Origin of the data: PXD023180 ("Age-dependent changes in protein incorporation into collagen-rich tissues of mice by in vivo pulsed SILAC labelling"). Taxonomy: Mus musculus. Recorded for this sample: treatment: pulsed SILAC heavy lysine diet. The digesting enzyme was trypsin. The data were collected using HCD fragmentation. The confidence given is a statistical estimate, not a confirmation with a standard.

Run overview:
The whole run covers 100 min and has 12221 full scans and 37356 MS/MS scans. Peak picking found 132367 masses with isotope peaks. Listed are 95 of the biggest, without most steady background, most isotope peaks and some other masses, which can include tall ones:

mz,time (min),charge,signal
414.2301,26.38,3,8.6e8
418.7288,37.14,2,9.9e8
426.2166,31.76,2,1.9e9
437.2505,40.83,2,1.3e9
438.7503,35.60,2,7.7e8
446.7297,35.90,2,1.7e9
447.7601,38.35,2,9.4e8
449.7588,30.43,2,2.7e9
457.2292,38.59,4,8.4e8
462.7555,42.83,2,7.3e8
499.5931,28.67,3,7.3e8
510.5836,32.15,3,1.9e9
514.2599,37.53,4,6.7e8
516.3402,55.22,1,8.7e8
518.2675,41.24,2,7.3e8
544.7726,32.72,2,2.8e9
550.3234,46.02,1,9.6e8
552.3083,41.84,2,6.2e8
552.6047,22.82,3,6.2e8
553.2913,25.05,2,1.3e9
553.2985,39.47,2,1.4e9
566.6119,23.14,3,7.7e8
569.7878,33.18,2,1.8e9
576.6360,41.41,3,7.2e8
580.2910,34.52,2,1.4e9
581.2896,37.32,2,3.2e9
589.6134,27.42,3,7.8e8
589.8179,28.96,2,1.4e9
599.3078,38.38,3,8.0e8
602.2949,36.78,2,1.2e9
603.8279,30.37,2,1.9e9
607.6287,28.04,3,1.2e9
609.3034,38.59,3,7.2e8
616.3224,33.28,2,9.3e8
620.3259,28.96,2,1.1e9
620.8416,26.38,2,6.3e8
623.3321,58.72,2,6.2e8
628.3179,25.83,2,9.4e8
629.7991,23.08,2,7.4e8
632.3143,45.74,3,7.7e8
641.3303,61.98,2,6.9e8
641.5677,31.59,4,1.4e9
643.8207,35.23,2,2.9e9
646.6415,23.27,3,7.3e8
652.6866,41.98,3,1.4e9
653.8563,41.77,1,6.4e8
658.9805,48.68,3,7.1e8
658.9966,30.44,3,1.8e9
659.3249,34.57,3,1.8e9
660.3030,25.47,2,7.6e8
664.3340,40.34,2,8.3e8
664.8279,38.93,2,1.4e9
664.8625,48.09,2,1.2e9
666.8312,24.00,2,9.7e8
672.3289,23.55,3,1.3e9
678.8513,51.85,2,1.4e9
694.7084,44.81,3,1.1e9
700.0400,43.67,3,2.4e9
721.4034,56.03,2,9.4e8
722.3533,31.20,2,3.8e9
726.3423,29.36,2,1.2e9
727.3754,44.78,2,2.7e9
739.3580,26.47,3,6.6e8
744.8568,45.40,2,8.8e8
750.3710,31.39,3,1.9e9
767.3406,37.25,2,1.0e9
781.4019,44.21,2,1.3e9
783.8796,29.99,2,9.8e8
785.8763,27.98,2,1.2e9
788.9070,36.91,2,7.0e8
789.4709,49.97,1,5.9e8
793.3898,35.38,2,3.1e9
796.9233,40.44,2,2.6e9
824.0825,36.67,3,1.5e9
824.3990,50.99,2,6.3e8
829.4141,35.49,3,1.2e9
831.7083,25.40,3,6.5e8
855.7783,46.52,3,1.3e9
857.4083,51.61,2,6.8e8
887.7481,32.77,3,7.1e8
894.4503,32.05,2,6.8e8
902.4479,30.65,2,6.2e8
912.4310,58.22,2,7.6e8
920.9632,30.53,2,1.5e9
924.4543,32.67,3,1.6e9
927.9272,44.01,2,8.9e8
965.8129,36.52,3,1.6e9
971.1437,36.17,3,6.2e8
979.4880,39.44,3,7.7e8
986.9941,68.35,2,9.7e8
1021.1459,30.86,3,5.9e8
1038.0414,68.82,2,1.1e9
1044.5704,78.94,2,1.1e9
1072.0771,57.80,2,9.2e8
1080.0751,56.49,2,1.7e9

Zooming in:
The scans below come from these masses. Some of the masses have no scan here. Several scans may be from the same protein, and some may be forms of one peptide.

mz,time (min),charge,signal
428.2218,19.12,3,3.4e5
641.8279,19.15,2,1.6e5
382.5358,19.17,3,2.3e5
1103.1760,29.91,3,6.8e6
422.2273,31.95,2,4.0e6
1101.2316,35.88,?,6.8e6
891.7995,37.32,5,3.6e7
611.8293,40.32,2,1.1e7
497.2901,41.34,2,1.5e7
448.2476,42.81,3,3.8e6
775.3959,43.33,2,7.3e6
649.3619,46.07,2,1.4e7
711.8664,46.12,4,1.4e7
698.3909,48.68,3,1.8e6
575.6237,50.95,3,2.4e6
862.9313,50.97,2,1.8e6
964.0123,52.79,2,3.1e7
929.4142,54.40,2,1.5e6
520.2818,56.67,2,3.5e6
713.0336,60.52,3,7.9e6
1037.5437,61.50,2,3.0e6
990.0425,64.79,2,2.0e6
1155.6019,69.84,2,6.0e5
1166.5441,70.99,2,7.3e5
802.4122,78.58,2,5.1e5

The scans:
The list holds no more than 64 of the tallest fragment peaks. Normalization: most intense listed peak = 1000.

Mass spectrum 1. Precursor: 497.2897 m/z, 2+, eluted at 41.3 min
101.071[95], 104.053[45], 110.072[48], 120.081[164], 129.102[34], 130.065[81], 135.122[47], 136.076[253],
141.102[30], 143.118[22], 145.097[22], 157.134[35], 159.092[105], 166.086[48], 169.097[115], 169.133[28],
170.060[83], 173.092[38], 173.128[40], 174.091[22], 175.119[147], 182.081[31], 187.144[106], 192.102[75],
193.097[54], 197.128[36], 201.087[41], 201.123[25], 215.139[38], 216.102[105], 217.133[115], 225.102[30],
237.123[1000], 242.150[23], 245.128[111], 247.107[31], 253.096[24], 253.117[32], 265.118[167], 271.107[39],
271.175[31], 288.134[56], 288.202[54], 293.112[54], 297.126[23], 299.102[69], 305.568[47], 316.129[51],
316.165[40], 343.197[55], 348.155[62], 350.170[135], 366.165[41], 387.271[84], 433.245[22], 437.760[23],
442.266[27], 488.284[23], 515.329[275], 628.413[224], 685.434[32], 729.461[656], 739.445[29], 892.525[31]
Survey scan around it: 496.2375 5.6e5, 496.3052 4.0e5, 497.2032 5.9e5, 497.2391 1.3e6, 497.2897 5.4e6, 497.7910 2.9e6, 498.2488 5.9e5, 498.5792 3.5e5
Annotation:
- a2, 237.123
- y6, 729.461
- y4, 515.329
- imm Y, 136.076
- y5, 628.413
- b2, 265.118
- y1, 175.119
- TI-CO internal, 187.144
- imm Q, 101.071
- y3, 387.271
- b3-H2O, 348.155
- TIQ internal, 343.197
- y2, 288.202
- b3, 366.165
- TI internal, 215.139
- TI-H2O internal, 197.128
- y7, 892.525
- y2-NH3, 271.175
- b2-H2O, 247.107
- TIQV internal, 442.266
- y7-H2O²⁺, 437.760
- prec-H2O²⁺, 488.284
- IQ internal, 242.150
Interpretation: TYTIQVLR
Estimated probability: 99%
Not ruled out: nothing close
Protein: Fibronectin (Fn1, P11276)

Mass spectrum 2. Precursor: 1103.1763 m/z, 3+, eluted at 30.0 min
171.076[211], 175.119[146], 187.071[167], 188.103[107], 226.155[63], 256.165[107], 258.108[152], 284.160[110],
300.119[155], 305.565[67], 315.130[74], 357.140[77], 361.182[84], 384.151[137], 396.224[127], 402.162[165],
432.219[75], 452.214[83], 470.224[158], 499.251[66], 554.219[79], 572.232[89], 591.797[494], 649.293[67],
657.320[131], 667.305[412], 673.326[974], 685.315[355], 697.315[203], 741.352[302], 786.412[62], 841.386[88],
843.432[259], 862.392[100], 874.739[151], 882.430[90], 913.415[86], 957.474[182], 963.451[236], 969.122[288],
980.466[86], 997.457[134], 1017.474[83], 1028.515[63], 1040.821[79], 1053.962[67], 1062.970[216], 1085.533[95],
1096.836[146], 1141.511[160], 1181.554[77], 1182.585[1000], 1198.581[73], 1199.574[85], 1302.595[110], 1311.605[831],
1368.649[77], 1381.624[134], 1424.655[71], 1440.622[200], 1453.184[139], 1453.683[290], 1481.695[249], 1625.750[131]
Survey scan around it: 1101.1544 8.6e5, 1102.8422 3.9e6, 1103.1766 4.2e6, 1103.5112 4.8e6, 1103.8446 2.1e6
Annotation: none made
Interpretation: unidentified

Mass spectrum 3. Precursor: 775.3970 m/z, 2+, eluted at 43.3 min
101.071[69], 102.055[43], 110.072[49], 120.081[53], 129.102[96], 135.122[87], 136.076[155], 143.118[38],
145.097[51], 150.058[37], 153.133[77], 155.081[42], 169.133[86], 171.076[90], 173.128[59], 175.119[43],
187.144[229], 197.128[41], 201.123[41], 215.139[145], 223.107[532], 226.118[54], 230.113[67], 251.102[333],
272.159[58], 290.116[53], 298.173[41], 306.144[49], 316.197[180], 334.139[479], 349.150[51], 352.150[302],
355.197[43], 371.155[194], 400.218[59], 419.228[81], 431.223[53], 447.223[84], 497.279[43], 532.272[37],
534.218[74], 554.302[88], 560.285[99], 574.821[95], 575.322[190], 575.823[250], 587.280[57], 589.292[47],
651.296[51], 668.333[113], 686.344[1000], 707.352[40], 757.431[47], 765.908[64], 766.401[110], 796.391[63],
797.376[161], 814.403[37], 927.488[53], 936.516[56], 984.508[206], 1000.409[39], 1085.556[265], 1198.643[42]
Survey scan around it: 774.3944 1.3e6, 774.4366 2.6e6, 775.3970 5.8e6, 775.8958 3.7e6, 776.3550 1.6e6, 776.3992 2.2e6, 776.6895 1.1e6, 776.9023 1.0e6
Annotation:
- y6, 686.344
- a2, 223.107
- b3-H2O, 334.139
- b2, 251.102
- b3, 352.150
- y10, 1085.556
- TI-CO internal, 187.144
- y9, 984.508
- PGTD internal, 371.155
- y2, 316.197
- y7-NH3, 797.376
- imm Y, 136.076
- TI internal, 215.139
- y6-H2O, 668.333
- y1-H2O, 135.122
- b4-H2O, 447.223
- y1, 153.133
- PGTDY internal, 534.218
- imm Q, 101.071
- y7-H2O, 796.391
- TGLQ internal, 400.218
- ITG internal, 272.159
- QP internal, 226.118
- y8, 927.488
- y3, 431.223
- y5, 589.292
- PG internal, 155.081
- y11, 1198.643
- TI-H2O internal, 197.128
- y7, 814.403
- y4, 532.272
Interpretation: SYTITGLQPGTDYK(+6.02)
Estimated probability: 99%
Not ruled out: nothing close
Protein: Fibronectin (Fn1, P11276)

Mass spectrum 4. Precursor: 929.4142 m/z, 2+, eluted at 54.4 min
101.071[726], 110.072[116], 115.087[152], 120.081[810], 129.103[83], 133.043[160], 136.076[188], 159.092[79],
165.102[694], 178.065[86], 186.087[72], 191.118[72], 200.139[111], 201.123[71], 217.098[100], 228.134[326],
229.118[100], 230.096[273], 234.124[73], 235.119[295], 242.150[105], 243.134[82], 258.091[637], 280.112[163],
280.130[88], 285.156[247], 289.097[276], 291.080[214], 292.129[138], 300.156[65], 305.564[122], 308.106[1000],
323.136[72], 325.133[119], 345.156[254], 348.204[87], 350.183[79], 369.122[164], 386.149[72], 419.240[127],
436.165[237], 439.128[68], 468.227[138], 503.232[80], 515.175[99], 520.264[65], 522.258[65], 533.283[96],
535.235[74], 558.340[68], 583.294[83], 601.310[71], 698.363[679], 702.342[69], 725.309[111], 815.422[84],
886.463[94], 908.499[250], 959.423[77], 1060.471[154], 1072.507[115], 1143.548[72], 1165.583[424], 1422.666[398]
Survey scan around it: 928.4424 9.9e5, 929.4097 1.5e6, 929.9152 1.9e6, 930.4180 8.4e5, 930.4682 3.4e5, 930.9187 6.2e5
Annotation:
- b2, 308.106
- imm F, 120.081
- imm Q, 101.071
- y6, 698.363
- y10, 1165.583
- y12, 1422.666
- y8, 908.499
- b3, 436.165
- a2, 280.112
- imm C(cam), 133.043
- PC(+57.02)PL internal, 468.227
- PHLA internal, 419.240
- imm H, 110.072
- PC(+57.02)PC(+57.02)PL internal, 725.309
- PC(+57.02)PC(+57.02) internal, 515.175
- PHLAN internal, 533.283
- y2, 280.130
- LPH internal, 348.204
- y10²⁺, 583.294
- C(+57.02)QP internal, 386.149
- y5, 601.310
- PC(+57.02)PLPH internal, 702.342
- PLPHL internal, 558.340
Interpretation: FC(+57.02)QPC(+57.02)PC(+57.02)PLPHLANF
Estimated probability: 99%
Not ruled out: nothing close
Protein: Laminin subunit alpha-4 (Lama4, P97927)

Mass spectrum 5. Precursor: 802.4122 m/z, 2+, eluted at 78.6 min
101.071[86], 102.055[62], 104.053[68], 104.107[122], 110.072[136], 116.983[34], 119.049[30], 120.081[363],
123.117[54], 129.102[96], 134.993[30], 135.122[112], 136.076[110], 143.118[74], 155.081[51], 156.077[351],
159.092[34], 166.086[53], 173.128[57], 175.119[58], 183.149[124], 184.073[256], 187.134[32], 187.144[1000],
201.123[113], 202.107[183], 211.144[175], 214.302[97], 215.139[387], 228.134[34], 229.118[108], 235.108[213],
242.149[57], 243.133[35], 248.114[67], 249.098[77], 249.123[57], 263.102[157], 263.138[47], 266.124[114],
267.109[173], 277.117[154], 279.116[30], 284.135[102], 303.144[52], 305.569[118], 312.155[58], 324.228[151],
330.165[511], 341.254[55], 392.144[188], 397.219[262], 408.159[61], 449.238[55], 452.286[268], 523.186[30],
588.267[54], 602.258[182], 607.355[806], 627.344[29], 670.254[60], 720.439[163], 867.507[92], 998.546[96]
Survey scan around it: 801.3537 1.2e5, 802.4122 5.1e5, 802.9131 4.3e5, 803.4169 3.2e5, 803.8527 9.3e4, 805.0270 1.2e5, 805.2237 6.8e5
Annotation:
- a2, 187.144
- y5, 607.355
- b3, 330.165
- b2, 215.139
- imm F, 120.081
- y1, 156.077
- PILQ internal, 452.286
- y3, 397.219
- DF-CO internal, 235.108
- DFE internal, 392.144
- LP internal, 211.144
- y2-NH3, 267.109
- y6, 720.439
- DF internal, 263.102
- FE internal, 277.117
- LPI internal, 324.228
- imm H, 110.072
- LP-CO internal, 183.149
- y2-H2O, 266.124
- LD-CO internal, 201.123
- LD internal, 229.118
- y2, 284.135
- y8, 998.546
- y7, 867.507
- imm Q, 101.071
- imm M, 104.053
- imm E, 102.055
- FEM internal, 408.159
- b3-H2O, 312.155
- LQ internal, 242.149
- FE-CO internal, 249.123
- b5-H2O, 588.267
- DFEM internal, 523.186
- MF internal, 279.116
Interpretation: TLDFEMFLPILQH
Estimated probability: 99%
Not ruled out: nothing close
Protein: Myosin light chain 4 (Myl4, P09541)

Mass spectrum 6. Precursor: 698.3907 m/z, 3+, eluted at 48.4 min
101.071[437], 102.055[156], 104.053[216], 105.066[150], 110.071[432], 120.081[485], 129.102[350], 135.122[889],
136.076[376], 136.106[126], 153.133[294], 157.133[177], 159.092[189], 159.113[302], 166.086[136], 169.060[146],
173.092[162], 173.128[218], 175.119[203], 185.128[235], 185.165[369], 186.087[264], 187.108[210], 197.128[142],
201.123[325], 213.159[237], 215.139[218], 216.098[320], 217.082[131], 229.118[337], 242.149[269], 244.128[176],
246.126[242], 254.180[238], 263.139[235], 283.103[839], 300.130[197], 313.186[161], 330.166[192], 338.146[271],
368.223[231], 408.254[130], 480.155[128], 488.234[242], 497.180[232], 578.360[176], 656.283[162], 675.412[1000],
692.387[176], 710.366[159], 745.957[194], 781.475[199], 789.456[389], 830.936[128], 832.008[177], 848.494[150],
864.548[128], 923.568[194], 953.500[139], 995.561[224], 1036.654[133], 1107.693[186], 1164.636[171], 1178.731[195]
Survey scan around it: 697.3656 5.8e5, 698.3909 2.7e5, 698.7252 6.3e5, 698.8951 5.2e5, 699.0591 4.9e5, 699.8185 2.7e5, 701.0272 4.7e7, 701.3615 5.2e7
Annotation:
- y6, 675.412
- y1-H2O, 135.122
- b3-NH3, 283.103
- a1, 101.071
- y7, 789.456
- y1, 153.133
- b2, 186.087
- y2, 254.180
- y3, 368.223
- imm M, 104.053
- y15²⁺, 781.475
- b3, 300.130
- y11, 1178.731
- y8, 923.568
- y14²⁺, 745.957
- y10, 1107.693
- prec-H2O³⁺, 692.387
- y5, 578.360
- TAA internal, 244.128
- b7-H2O, 656.283
- ALQ internal, 313.186
- b2-NH3, 169.060
- y9, 1036.654
- y1-NH3, 136.106
Interpretation: QGNMTAALQAALK(+6.02)NPPINTK(+6.02)
Estimated probability: 99%
Not ruled out: nothing close
Protein: Actin-related protein 2/3 complex subunit 5 (Arpc5, Q9CPW4)

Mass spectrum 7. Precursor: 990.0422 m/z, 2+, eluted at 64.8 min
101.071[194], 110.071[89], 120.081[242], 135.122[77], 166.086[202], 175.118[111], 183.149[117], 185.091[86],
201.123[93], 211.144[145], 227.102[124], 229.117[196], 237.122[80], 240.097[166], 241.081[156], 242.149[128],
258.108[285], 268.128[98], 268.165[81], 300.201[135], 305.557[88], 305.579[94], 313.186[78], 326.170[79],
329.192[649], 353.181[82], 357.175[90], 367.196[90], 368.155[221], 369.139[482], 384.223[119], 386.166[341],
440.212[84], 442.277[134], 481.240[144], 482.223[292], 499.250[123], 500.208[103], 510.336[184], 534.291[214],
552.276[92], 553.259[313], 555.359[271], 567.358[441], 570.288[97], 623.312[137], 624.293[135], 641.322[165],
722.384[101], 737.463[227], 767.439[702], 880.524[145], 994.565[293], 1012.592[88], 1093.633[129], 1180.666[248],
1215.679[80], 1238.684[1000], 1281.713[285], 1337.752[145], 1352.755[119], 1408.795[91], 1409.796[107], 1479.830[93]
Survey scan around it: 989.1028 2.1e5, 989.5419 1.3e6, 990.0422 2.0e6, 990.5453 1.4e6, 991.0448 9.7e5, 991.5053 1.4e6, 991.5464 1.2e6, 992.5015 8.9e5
Annotation:
- y7, 767.439
- y3, 329.192
- y9, 994.565
- y12, 1281.713
- y5, 555.359
- y11, 1180.666
- b2, 229.117
- y8, 880.524
- y4, 442.277
- y10, 1093.633
- y13, 1352.755
- y1, 175.118
- a2, 201.123
- PSTA internal, 357.175
- NIPD internal, 440.212
- LPG internal, 268.165
- DLP internal, 326.170
Interpretation: LDLPSTATSVNIPDLLPGR
Estimated probability: 99%
Not ruled out: nothing close
Protein: Fibronectin (Fn1, P11276)

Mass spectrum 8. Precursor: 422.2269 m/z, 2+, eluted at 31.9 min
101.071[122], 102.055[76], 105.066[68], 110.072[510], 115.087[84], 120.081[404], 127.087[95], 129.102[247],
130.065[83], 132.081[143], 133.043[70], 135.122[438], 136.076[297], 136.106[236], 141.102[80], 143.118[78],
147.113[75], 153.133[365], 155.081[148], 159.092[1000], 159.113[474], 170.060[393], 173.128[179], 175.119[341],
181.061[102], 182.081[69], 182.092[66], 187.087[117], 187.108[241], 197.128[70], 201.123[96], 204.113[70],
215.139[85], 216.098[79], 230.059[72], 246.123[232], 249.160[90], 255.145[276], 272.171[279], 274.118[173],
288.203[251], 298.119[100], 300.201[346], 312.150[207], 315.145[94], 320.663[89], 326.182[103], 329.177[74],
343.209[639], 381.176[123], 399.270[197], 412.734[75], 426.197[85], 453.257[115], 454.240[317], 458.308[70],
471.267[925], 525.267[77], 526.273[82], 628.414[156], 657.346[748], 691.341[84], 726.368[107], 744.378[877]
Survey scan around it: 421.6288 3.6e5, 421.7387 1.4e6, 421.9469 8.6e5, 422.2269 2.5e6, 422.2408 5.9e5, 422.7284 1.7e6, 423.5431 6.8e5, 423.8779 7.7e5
Annotation:
- imm W, 159.092
- y4, 471.267
- y6, 744.378
- y5, 657.346
- y3, 343.209
- a2, 159.113
- y1, 175.119
- y4-NH3, 454.240
- y2, 272.171
- y2-NH3, 255.145
- b2, 187.108
- SW-CO internal, 246.123
- SW internal, 274.118
- imm Q, 101.071
- y4-H2O, 453.257
- y6-H2O, 726.368
- y3-NH3, 326.182
- WQ internal, 315.145
- y5-NH3²⁺, 320.663
- y5²⁺, 329.177
Interpretation: VSWQAPR
Estimated probability: 99%
Not ruled out: nothing close
Protein: Fibronectin (Fn1, P11276)

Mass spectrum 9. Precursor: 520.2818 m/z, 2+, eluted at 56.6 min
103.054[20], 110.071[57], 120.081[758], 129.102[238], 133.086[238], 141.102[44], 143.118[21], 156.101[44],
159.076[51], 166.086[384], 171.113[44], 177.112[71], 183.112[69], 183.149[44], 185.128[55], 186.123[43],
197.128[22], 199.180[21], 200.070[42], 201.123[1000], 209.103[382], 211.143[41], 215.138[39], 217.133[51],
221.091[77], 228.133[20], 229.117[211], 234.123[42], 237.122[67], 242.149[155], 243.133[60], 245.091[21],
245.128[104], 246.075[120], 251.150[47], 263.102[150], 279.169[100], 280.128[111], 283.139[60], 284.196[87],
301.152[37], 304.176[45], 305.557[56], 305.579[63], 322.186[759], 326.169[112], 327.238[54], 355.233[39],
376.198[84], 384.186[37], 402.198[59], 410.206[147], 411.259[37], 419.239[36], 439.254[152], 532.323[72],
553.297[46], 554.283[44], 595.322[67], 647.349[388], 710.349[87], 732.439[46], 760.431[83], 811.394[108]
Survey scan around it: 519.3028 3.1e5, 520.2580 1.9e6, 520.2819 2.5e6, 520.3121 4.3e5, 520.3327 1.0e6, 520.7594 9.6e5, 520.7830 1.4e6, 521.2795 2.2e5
Annotation:
- LD-CO internal, 201.123
- b3, 322.186
- imm F, 120.081
- b6, 647.349
- y1, 166.086
- b2, 209.103
- LD internal, 229.117
- LPLD internal, 439.254
- y2-NH3, 263.102
- PLD internal, 326.169
- y2, 280.128
- b7, 760.431
- b5, 532.323
- imm H, 110.071
- HL internal, 251.150
- PLDIN internal, 553.297
- a7, 732.439
- b3-H2O, 304.176
- LP-CO internal, 183.149
- LP internal, 211.143
- b4, 419.239
- IN internal, 228.133
Interpretation: AHLPLDINF
Estimated probability: 99%
Not ruled out: nothing close
Protein: Laminin subunit alpha-4 (Lama4, P97927)

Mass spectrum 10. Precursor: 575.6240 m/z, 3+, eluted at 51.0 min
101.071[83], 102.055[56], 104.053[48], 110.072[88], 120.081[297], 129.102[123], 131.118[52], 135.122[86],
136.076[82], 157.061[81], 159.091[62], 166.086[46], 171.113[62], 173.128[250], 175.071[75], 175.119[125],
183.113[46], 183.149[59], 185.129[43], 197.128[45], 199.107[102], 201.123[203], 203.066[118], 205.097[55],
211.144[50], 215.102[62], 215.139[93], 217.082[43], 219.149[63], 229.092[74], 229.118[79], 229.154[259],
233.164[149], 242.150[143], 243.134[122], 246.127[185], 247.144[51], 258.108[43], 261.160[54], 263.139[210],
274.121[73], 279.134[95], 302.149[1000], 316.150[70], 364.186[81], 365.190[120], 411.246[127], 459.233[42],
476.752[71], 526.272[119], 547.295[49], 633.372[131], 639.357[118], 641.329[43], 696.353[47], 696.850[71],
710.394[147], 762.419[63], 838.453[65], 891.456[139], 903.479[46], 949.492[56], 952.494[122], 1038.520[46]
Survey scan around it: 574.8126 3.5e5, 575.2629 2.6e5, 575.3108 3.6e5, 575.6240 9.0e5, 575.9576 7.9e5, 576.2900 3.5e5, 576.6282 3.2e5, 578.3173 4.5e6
Annotation:
- y6, 710.394
- y3, 411.246
- y1, 175.119
- y8, 952.494
- y4, 526.272
- b2, 203.066
- y5, 639.357
- imm H, 110.072
- imm Q, 101.071
- a2, 175.071
- y8²⁺, 476.752
- y12-NH3²⁺, 696.850
- b3, 316.150
- y7, 838.453
- imm E, 102.055
- y12-H2O²⁺, 696.353
- y11²⁺, 641.329
Interpretation: SDLQESINQALDHVR
Estimated probability: 99%
Not ruled out: nothing close
Protein: Laminin subunit alpha-4 (Lama4, P97927)

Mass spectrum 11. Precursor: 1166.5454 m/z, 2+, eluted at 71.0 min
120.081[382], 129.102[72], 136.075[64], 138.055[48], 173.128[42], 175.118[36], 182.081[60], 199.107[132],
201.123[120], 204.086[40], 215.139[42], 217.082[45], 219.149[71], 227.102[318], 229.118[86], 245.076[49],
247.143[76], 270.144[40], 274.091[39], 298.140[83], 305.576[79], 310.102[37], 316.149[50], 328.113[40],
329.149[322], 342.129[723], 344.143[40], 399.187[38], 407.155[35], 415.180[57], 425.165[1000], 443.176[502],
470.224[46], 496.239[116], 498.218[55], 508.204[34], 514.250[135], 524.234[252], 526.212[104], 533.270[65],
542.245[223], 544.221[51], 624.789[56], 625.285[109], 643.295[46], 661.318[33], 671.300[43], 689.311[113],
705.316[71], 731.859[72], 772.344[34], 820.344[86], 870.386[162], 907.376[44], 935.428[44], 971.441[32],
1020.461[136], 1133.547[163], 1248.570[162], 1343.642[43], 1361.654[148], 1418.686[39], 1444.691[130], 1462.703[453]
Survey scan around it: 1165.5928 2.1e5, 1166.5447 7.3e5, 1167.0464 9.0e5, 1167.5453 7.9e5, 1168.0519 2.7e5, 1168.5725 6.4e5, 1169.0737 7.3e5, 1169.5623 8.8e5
Annotation:
- PED internal, 342.129
- TPED internal, 443.176
- b14, 1462.703
- imm F, 120.081
- y2, 329.149
- PEDTV internal, 542.245
- b11, 1133.547
- b12, 1248.570
- y7, 870.386
- b13, 1361.654
- b10, 1020.461
- b14-H2O, 1444.691
- PEDTVF internal, 689.311
- b8, 820.344
- b3-NH3, 298.140
- b14²⁺, 731.859
- b7, 705.316
- b5, 533.270
- imm Y, 136.075
- y1, 182.081
- b12²⁺, 624.789
- DSL internal, 316.149
- b9, 907.376
- b13-H2O, 1343.642
- y8, 971.441
Interpretation: KGEFAGDDSLLDLTPEDTVFY
Estimated probability: 99%
Not ruled out: nothing close
Protein: Laminin subunit alpha-4 (Lama4, P97927)

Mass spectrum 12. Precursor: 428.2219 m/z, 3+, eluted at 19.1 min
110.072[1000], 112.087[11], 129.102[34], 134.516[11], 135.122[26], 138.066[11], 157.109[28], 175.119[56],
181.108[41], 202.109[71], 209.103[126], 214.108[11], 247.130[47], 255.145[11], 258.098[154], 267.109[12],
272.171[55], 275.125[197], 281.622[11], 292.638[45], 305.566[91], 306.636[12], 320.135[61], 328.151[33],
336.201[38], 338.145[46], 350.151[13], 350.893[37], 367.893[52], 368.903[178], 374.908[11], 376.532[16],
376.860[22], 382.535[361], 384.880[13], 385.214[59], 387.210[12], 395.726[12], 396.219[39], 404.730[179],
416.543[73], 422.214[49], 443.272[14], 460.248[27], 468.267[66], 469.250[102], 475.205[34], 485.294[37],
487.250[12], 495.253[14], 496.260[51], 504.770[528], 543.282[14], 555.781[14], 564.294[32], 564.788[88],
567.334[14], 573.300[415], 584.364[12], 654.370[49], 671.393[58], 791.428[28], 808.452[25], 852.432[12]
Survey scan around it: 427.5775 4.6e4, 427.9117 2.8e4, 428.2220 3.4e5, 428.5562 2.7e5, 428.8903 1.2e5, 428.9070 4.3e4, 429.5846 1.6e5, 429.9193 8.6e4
Annotation:
- imm H, 110.072
- y9²⁺, 504.770
- y10²⁺, 573.300
- y10³⁺, 382.535
- b2, 275.125
- y7²⁺, 404.730
- HA internal, 209.103
- y8²⁺, 469.250
- y10-NH3²⁺, 564.788
- y4-NH3, 468.267
- HAE-H2O internal, 320.135
- y6, 671.393
- y1, 175.119
- y2, 272.171
- y9-NH3²⁺, 496.260
- prec-H2O³⁺, 422.214
- y6-NH3, 654.370
- a2, 247.130
- HAE internal, 338.145
- HA-CO internal, 181.108
- y7-NH3²⁺, 396.219
- y6²⁺, 336.201
- y4, 485.294
- b4, 475.205
- b3-H2O, 328.151
- y10-H2O²⁺, 564.294
- y7-NH3, 791.428
- y1-H2O, 157.109
- y8-H2O²⁺, 460.248
- y7, 808.452
- y5-NH3, 567.334
- b6²⁺, 350.151
- b5²⁺, 306.636
- y7-H2O²⁺, 395.726
- y5, 584.364
- EH internal, 267.109
- b2²⁺, 138.066
- y2-NH3, 255.145
- imm R-NH3, 112.087
Interpretation: HHAEHSVGRPR
Estimated probability: 99%
Not ruled out: nothing close
Protein: Fibronectin (Fn1, P11276)

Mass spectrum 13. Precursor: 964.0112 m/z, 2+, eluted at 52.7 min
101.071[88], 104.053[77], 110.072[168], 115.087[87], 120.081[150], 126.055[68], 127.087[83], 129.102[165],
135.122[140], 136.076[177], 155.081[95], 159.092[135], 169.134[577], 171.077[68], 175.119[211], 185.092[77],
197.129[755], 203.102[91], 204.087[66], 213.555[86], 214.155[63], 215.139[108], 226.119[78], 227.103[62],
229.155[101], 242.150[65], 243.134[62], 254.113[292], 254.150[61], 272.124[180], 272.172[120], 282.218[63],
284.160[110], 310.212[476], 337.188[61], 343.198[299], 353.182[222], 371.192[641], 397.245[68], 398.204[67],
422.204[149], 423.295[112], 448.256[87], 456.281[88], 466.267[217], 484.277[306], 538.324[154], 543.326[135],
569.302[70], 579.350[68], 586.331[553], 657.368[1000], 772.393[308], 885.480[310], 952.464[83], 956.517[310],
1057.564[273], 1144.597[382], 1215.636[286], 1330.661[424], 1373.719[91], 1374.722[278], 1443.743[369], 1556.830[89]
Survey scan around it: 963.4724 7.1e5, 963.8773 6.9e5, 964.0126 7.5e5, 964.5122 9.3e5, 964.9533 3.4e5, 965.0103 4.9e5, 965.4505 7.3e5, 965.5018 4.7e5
Annotation:
- y6, 657.368
- PV internal, 197.129
- b4, 371.192
- PV-CO internal, 169.134
- y5, 586.331
- PVI internal, 310.212
- y13, 1330.661
- y11, 1144.597
- y14, 1443.743
- y8, 885.480
- y9, 956.517
- y7, 772.393
- b5, 484.277
- a4, 343.198
- b3-H2O, 254.113
- y12, 1215.636
- y10, 1057.564
- b4-H2O, 353.182
- b5-H2O, 466.267
- y1, 175.119
- b3, 272.124
- PVIID internal, 538.324
- PVII internal, 423.295
- SPV internal, 284.160
- y15, 1556.830
- a5, 456.281
- SP internal, 185.092
- y5-NH3, 569.302
- SPVI internal, 397.245
- b6-H2O, 579.350
Interpretation: SSPVIIDASTAIDAPSNLR
Estimated probability: 99%
Not ruled out: nothing close
Protein: Fibronectin (Fn1, P11276)

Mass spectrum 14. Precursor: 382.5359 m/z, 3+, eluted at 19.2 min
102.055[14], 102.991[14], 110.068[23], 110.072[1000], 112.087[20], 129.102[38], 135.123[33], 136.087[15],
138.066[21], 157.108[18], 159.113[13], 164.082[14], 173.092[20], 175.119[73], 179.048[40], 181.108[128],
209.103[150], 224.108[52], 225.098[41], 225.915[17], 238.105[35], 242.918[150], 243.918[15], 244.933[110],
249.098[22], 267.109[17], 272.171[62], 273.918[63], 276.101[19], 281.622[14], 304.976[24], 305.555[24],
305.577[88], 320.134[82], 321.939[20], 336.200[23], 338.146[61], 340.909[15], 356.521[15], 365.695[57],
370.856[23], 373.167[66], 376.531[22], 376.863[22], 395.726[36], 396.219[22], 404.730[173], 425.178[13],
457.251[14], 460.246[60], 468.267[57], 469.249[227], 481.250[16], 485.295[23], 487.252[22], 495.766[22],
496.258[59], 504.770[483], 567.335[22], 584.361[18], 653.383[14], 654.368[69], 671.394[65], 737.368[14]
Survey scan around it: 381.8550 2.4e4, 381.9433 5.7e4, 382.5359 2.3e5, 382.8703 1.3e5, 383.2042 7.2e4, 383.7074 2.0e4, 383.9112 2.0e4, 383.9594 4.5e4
Compared with scan 12, the neutral mass is about 137.06 Da lighter. The peaks in common include scan 12's y2, y4, y5, y6, y6²⁺, y7²⁺, y8²⁺ and y9²⁺. Shifted by that mass, divided by the ion's charge: scan 12's b4 to 338.146 (b3 here), b5²⁺ to 238.105 (b4²⁺ here), b6²⁺ to 281.622 (b5²⁺ here).
Annotation:
- imm H, 110.072
- y9²⁺, 504.770
- y8²⁺, 469.249
- y7²⁺, 404.730
- b2, 209.103
- a2, 181.108
- b3-H2O, 320.134
- y1, 175.119
- y6-NH3, 654.368
- y6, 671.394
- y2, 272.171
- b3, 338.146
- y8-H2O²⁺, 460.246
- y9-NH3²⁺, 496.258
- y4-NH3, 468.267
- HS internal, 225.098
- y7-H2O²⁺, 395.726
- b4²⁺, 238.105
- y4, 485.295
- y6²⁺, 336.200
- prec-NH3³⁺, 376.863
- y7-NH3²⁺, 396.219
- EH-H2O internal, 249.098
- prec-H2O³⁺, 376.531
- y5-NH3, 567.335
- y9-H2O²⁺, 495.766
- imm R-NH3, 112.087
- y1-H2O, 157.108
- y5, 584.361
- EH internal, 267.109
- b5²⁺, 281.622
- y6-H2O, 653.383
- imm E, 102.055
- AEHS internal, 425.178
Interpretation: HAEHSVGRPR
Estimated probability: 99%
Not ruled out: nothing close
Protein: Fibronectin (Fn1, P11276)

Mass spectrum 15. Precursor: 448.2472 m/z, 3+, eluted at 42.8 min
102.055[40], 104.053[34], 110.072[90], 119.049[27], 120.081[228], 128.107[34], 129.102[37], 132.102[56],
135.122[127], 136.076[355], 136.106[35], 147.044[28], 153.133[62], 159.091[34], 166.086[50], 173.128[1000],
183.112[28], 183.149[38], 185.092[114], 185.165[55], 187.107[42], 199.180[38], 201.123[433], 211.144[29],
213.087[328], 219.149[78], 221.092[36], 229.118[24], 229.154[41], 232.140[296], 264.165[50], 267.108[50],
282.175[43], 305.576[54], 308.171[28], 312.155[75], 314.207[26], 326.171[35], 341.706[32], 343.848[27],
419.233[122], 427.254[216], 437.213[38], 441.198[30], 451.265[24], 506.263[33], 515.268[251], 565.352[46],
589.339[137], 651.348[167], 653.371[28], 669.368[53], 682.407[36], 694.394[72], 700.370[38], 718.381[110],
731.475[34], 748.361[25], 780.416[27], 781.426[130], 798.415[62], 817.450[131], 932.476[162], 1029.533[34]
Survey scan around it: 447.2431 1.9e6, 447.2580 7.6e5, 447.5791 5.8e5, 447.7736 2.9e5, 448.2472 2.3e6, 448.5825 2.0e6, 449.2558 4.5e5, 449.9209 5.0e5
Annotation:
- a2, 173.128
- b2, 201.123
- PD internal, 213.087
- y9²⁺, 515.268
- y8, 932.476
- y5, 589.339
- y7, 817.450
- y1-H2O, 135.122
- y3, 419.233
- PD-CO internal, 185.092
- y6, 718.381
- imm H, 110.072
- PDV internal, 312.155
- y1, 153.133
- HE internal, 267.108
- y2-H2O, 264.165
- y2, 282.175
- imm E, 102.055
- LP-CO internal, 183.149
- EGLH internal, 437.213
- y6-H2O, 700.370
- LPD internal, 326.171
- y1-NH3, 136.106
- y9, 1029.533
- y9-H2O²⁺, 506.263
- PDVE internal, 441.198
- LP internal, 211.144
- GLH internal, 308.171
- b2-H2O, 183.112
- y9³⁺, 343.848
- b3, 314.207
- VE internal, 229.118
Interpretation: SLLPDVEGLHEK(+6.02)
Estimated probability: 99%
Not ruled out: nothing close
Protein: Laminin subunit alpha-4 (Lama4, P97927)

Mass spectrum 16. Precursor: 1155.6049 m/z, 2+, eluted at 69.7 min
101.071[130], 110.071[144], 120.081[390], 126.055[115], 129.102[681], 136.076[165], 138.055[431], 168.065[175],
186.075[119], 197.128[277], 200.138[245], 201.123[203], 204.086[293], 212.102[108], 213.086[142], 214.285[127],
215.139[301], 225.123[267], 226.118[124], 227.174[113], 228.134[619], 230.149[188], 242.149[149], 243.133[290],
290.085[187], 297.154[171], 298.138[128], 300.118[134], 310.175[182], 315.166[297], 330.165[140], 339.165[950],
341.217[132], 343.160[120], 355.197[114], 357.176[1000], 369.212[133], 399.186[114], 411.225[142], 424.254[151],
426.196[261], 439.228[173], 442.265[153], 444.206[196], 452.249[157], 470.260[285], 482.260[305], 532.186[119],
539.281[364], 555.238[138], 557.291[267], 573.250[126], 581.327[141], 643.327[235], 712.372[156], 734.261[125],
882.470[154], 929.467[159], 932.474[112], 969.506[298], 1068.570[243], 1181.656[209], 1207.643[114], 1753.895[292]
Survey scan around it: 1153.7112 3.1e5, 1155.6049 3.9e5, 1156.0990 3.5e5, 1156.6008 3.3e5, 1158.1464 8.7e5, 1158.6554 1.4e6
Annotation:
- b3, 357.176
- b3-H2O, 339.165
- IN internal, 228.134
- b5-H2O, 539.281
- y4, 482.260
- a2, 215.139
- y9, 969.506
- NLS internal, 315.166
- y17, 1753.895
- b2, 243.133
- b4, 470.260
- b2-H2O, 225.123
- b5, 557.291
- IN-CO internal, 200.138
- y10, 1068.570
- y11, 1181.656
- LS internal, 201.123
- TK internal, 230.149
- y2, 310.175
- NLS-H2O internal, 297.154
- imm Y, 136.076
- b4-H2O, 452.249
- y6, 712.372
- y8, 882.470
- a4, 442.265
- y3, 411.225
- PD internal, 213.086
- y5, 581.327
- SPD internal, 300.118
- INL internal, 341.217
- PDSSSV internal, 573.250
Interpretation: EINLSPDSSSVIVSGLMVATKY
Estimated probability: 90%
Not ruled out: nothing close
Protein: Fibronectin (Fn1, P11276)

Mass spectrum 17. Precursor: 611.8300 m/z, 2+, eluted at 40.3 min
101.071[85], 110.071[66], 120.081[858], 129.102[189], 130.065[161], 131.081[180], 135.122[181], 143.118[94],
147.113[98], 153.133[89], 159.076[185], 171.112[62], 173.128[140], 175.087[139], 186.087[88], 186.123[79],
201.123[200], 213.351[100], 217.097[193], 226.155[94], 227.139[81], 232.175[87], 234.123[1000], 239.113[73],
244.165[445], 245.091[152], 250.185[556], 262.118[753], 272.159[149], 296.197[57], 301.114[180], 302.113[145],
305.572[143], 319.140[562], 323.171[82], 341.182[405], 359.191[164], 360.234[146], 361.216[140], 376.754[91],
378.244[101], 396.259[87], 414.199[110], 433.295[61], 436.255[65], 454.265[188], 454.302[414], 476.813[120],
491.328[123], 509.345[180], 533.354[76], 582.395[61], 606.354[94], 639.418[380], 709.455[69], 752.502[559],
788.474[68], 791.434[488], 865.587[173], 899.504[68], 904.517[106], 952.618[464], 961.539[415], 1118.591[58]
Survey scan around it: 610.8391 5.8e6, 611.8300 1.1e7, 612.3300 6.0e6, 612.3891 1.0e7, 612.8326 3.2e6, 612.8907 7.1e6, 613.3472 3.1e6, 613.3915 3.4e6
Annotation:
- a2, 234.123
- imm F, 120.081
- b2, 262.118
- b3, 319.140
- y2, 250.185
- y7, 791.434
- y9, 961.539
- y1-H2O, 135.122
- GQD internal, 301.114
- b2-NH3, 245.091
- y3-H2O, 360.234
- b3-NH3, 302.113
- y3-NH3, 361.216
- y4, 491.328
- IGQD internal, 414.199
- y8, 904.517
- y3, 378.244
- GI-CO internal, 143.118
- y5, 606.354
- y1, 153.133
- GQ internal, 186.087
- y2-H2O, 232.175
- imm Q, 101.071
- GI internal, 171.112
Interpretation: NFGIGQDIQPK(+6.02)
Estimated probability: 99%
Not ruled out: nothing close
Protein: Large ribosomal subunit protein eL8 (Rpl7a, P12970)

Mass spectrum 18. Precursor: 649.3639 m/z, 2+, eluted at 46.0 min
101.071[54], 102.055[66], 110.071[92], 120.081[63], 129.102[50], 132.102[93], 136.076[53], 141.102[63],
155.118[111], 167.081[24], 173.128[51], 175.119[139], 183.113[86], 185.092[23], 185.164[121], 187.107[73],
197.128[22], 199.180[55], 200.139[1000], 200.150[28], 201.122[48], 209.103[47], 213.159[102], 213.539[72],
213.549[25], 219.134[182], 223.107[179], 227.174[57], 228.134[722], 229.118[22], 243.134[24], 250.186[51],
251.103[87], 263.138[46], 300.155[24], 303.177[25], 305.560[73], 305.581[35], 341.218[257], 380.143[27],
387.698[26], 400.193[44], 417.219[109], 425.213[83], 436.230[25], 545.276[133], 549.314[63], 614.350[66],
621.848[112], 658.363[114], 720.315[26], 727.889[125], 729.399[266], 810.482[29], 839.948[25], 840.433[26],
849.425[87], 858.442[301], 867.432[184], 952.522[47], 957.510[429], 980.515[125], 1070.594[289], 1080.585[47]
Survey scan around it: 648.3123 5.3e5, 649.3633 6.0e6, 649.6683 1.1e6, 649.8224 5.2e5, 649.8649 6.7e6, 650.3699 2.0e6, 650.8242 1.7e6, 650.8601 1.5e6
Annotation:
- a2, 200.139
- b2, 228.134
- y8, 957.510
- y7, 858.442
- y9, 1070.594
- y6, 729.399
- b3, 341.218
- y1, 175.119
- y4, 545.276
- IV-CO internal, 185.164
- y5, 658.363
- y3, 417.219
- IV internal, 213.159
- imm E, 102.055
- II internal, 227.174
- II-CO internal, 199.180
- imm Q, 101.071
- VE-CO internal, 201.122
- y3-NH3, 400.193
- y7-H2O, 840.433
- y2, 303.177
- VEA internal, 300.155
- VE internal, 229.118
Interpretation: NIIVEALQNQR
Estimated probability: 99%
Not ruled out: nothing close
Protein: Fibronectin (Fn1, P11276)

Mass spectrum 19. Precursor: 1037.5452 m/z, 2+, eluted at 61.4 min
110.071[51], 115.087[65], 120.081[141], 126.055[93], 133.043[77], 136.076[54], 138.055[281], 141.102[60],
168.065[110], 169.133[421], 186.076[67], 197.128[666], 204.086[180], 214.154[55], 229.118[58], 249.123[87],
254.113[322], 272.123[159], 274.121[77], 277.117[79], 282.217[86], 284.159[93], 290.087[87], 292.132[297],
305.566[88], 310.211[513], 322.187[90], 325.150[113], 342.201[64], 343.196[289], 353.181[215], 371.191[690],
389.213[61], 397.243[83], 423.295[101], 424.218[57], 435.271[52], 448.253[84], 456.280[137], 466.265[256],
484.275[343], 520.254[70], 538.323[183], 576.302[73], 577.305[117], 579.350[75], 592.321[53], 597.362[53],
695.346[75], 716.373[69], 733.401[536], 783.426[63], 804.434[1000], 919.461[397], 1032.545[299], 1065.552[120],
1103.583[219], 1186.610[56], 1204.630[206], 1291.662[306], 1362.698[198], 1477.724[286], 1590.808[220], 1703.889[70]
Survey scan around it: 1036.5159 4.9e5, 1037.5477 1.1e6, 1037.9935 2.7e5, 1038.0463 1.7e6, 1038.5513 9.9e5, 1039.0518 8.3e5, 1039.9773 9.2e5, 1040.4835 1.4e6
Relative to scan 13, the neutral mass is about 147.07 Da heavier. Shared peaks include scan 13's b3, b4 and b5. Moved by the same mass: scan 13's y1 to 322.187 (y2 here), y5 to 733.401 (y6 here), y6 to 804.434 (y7 here), y7 to 919.461 (y8 here), y8 to 1032.545 (y9 here).
Annotation:
- y7, 804.434
- b4, 371.191
- PV internal, 197.128
- y6, 733.401
- PVI internal, 310.211
- PV-CO internal, 169.133
- y8, 919.461
- b5, 484.275
- b3-H2O, 254.113
- y12, 1291.662
- y9, 1032.545
- a4, 343.196
- y14, 1477.724
- b5-H2O, 466.265
- y15, 1590.808
- y10, 1103.583
- b4-H2O, 353.181
- y11, 1204.630
- y13, 1362.698
- PVIID internal, 538.323
- b3, 272.123
- imm F, 120.081
- a5, 456.280
- PVII internal, 423.295
- SPV internal, 284.159
- y2, 322.187
- SPVI internal, 397.243
- b6-H2O, 579.350
- y16, 1703.889
- y6-NH3, 716.373
- IID internal, 342.201
- b8, 783.426
- ID internal, 229.118
- y11-H2O, 1186.610
- b6, 597.362
- y3, 435.271
Interpretation: SSPVIIDASTAIDAPSNLRF
Estimated probability: 99%
Not ruled out: nothing close
Protein: Fibronectin (Fn1, P11276)

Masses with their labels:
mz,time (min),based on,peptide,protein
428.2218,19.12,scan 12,HHAEHSVGRPR,Fn1
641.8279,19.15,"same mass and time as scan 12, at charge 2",HHAEHSVGRPR,Fn1
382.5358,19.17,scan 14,HAEHSVGRPR,Fn1
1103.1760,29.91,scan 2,no label,-
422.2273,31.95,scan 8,VSWQAPR,Fn1
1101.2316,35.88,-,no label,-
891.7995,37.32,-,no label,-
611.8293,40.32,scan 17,NFGIGQDIQPK(+6.02),Rpl7a
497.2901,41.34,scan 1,TYTIQVLR,Fn1
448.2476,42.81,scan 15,SLLPDVEGLHEK(+6.02),Lama4
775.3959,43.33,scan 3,SYTITGLQPGTDYK(+6.02),Fn1
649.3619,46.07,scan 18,NIIVEALQNQR,Fn1
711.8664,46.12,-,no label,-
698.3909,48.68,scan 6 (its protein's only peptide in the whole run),QGNMTAALQAALK(+6.02)NPPINTK(+6.02),Arpc5 (rests on one peptide)
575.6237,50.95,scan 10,SDLQESINQALDHVR,Lama4
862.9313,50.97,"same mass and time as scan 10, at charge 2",SDLQESINQALDHVR,Lama4
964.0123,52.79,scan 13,SSPVIIDASTAIDAPSNLR,Fn1
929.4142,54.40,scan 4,FC(+57.02)QPC(+57.02)PC(+57.02)PLPHLANF,Lama4
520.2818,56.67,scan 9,AHLPLDINF,Lama4
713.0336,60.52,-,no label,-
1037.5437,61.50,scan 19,SSPVIIDASTAIDAPSNLRF,Fn1
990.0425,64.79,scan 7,LDLPSTATSVNIPDLLPGR,Fn1
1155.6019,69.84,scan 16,EINLSPDSSSVIVSGLMVATKY,Fn1
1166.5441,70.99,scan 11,KGEFAGDDSLLDLTPEDTVFY,Lama4
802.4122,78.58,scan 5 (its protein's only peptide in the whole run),TLDFEMFLPILQH,Myl4 (rests on one peptide)

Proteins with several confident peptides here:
- Scans 1, 3, 7, 8, 12, 13, 14, 16, 18 and 19: 10 peptides of Fibronectin (Fn1, P11276). These scans cover residues 765-783, 1149-1156, 1482-1492, 1857-1878, 1957-1970, 1982-2001, 2011-2017 and 2259-2269 of its 2477 residues.
- Scans 4, 9, 10, 11 and 15: 5 peptides of Laminin subunit alpha-4 (Lama4, P97927). These scans cover residues 128-142, 341-352, 479-493, 958-978 and 1185-1193 of its 1816 residues.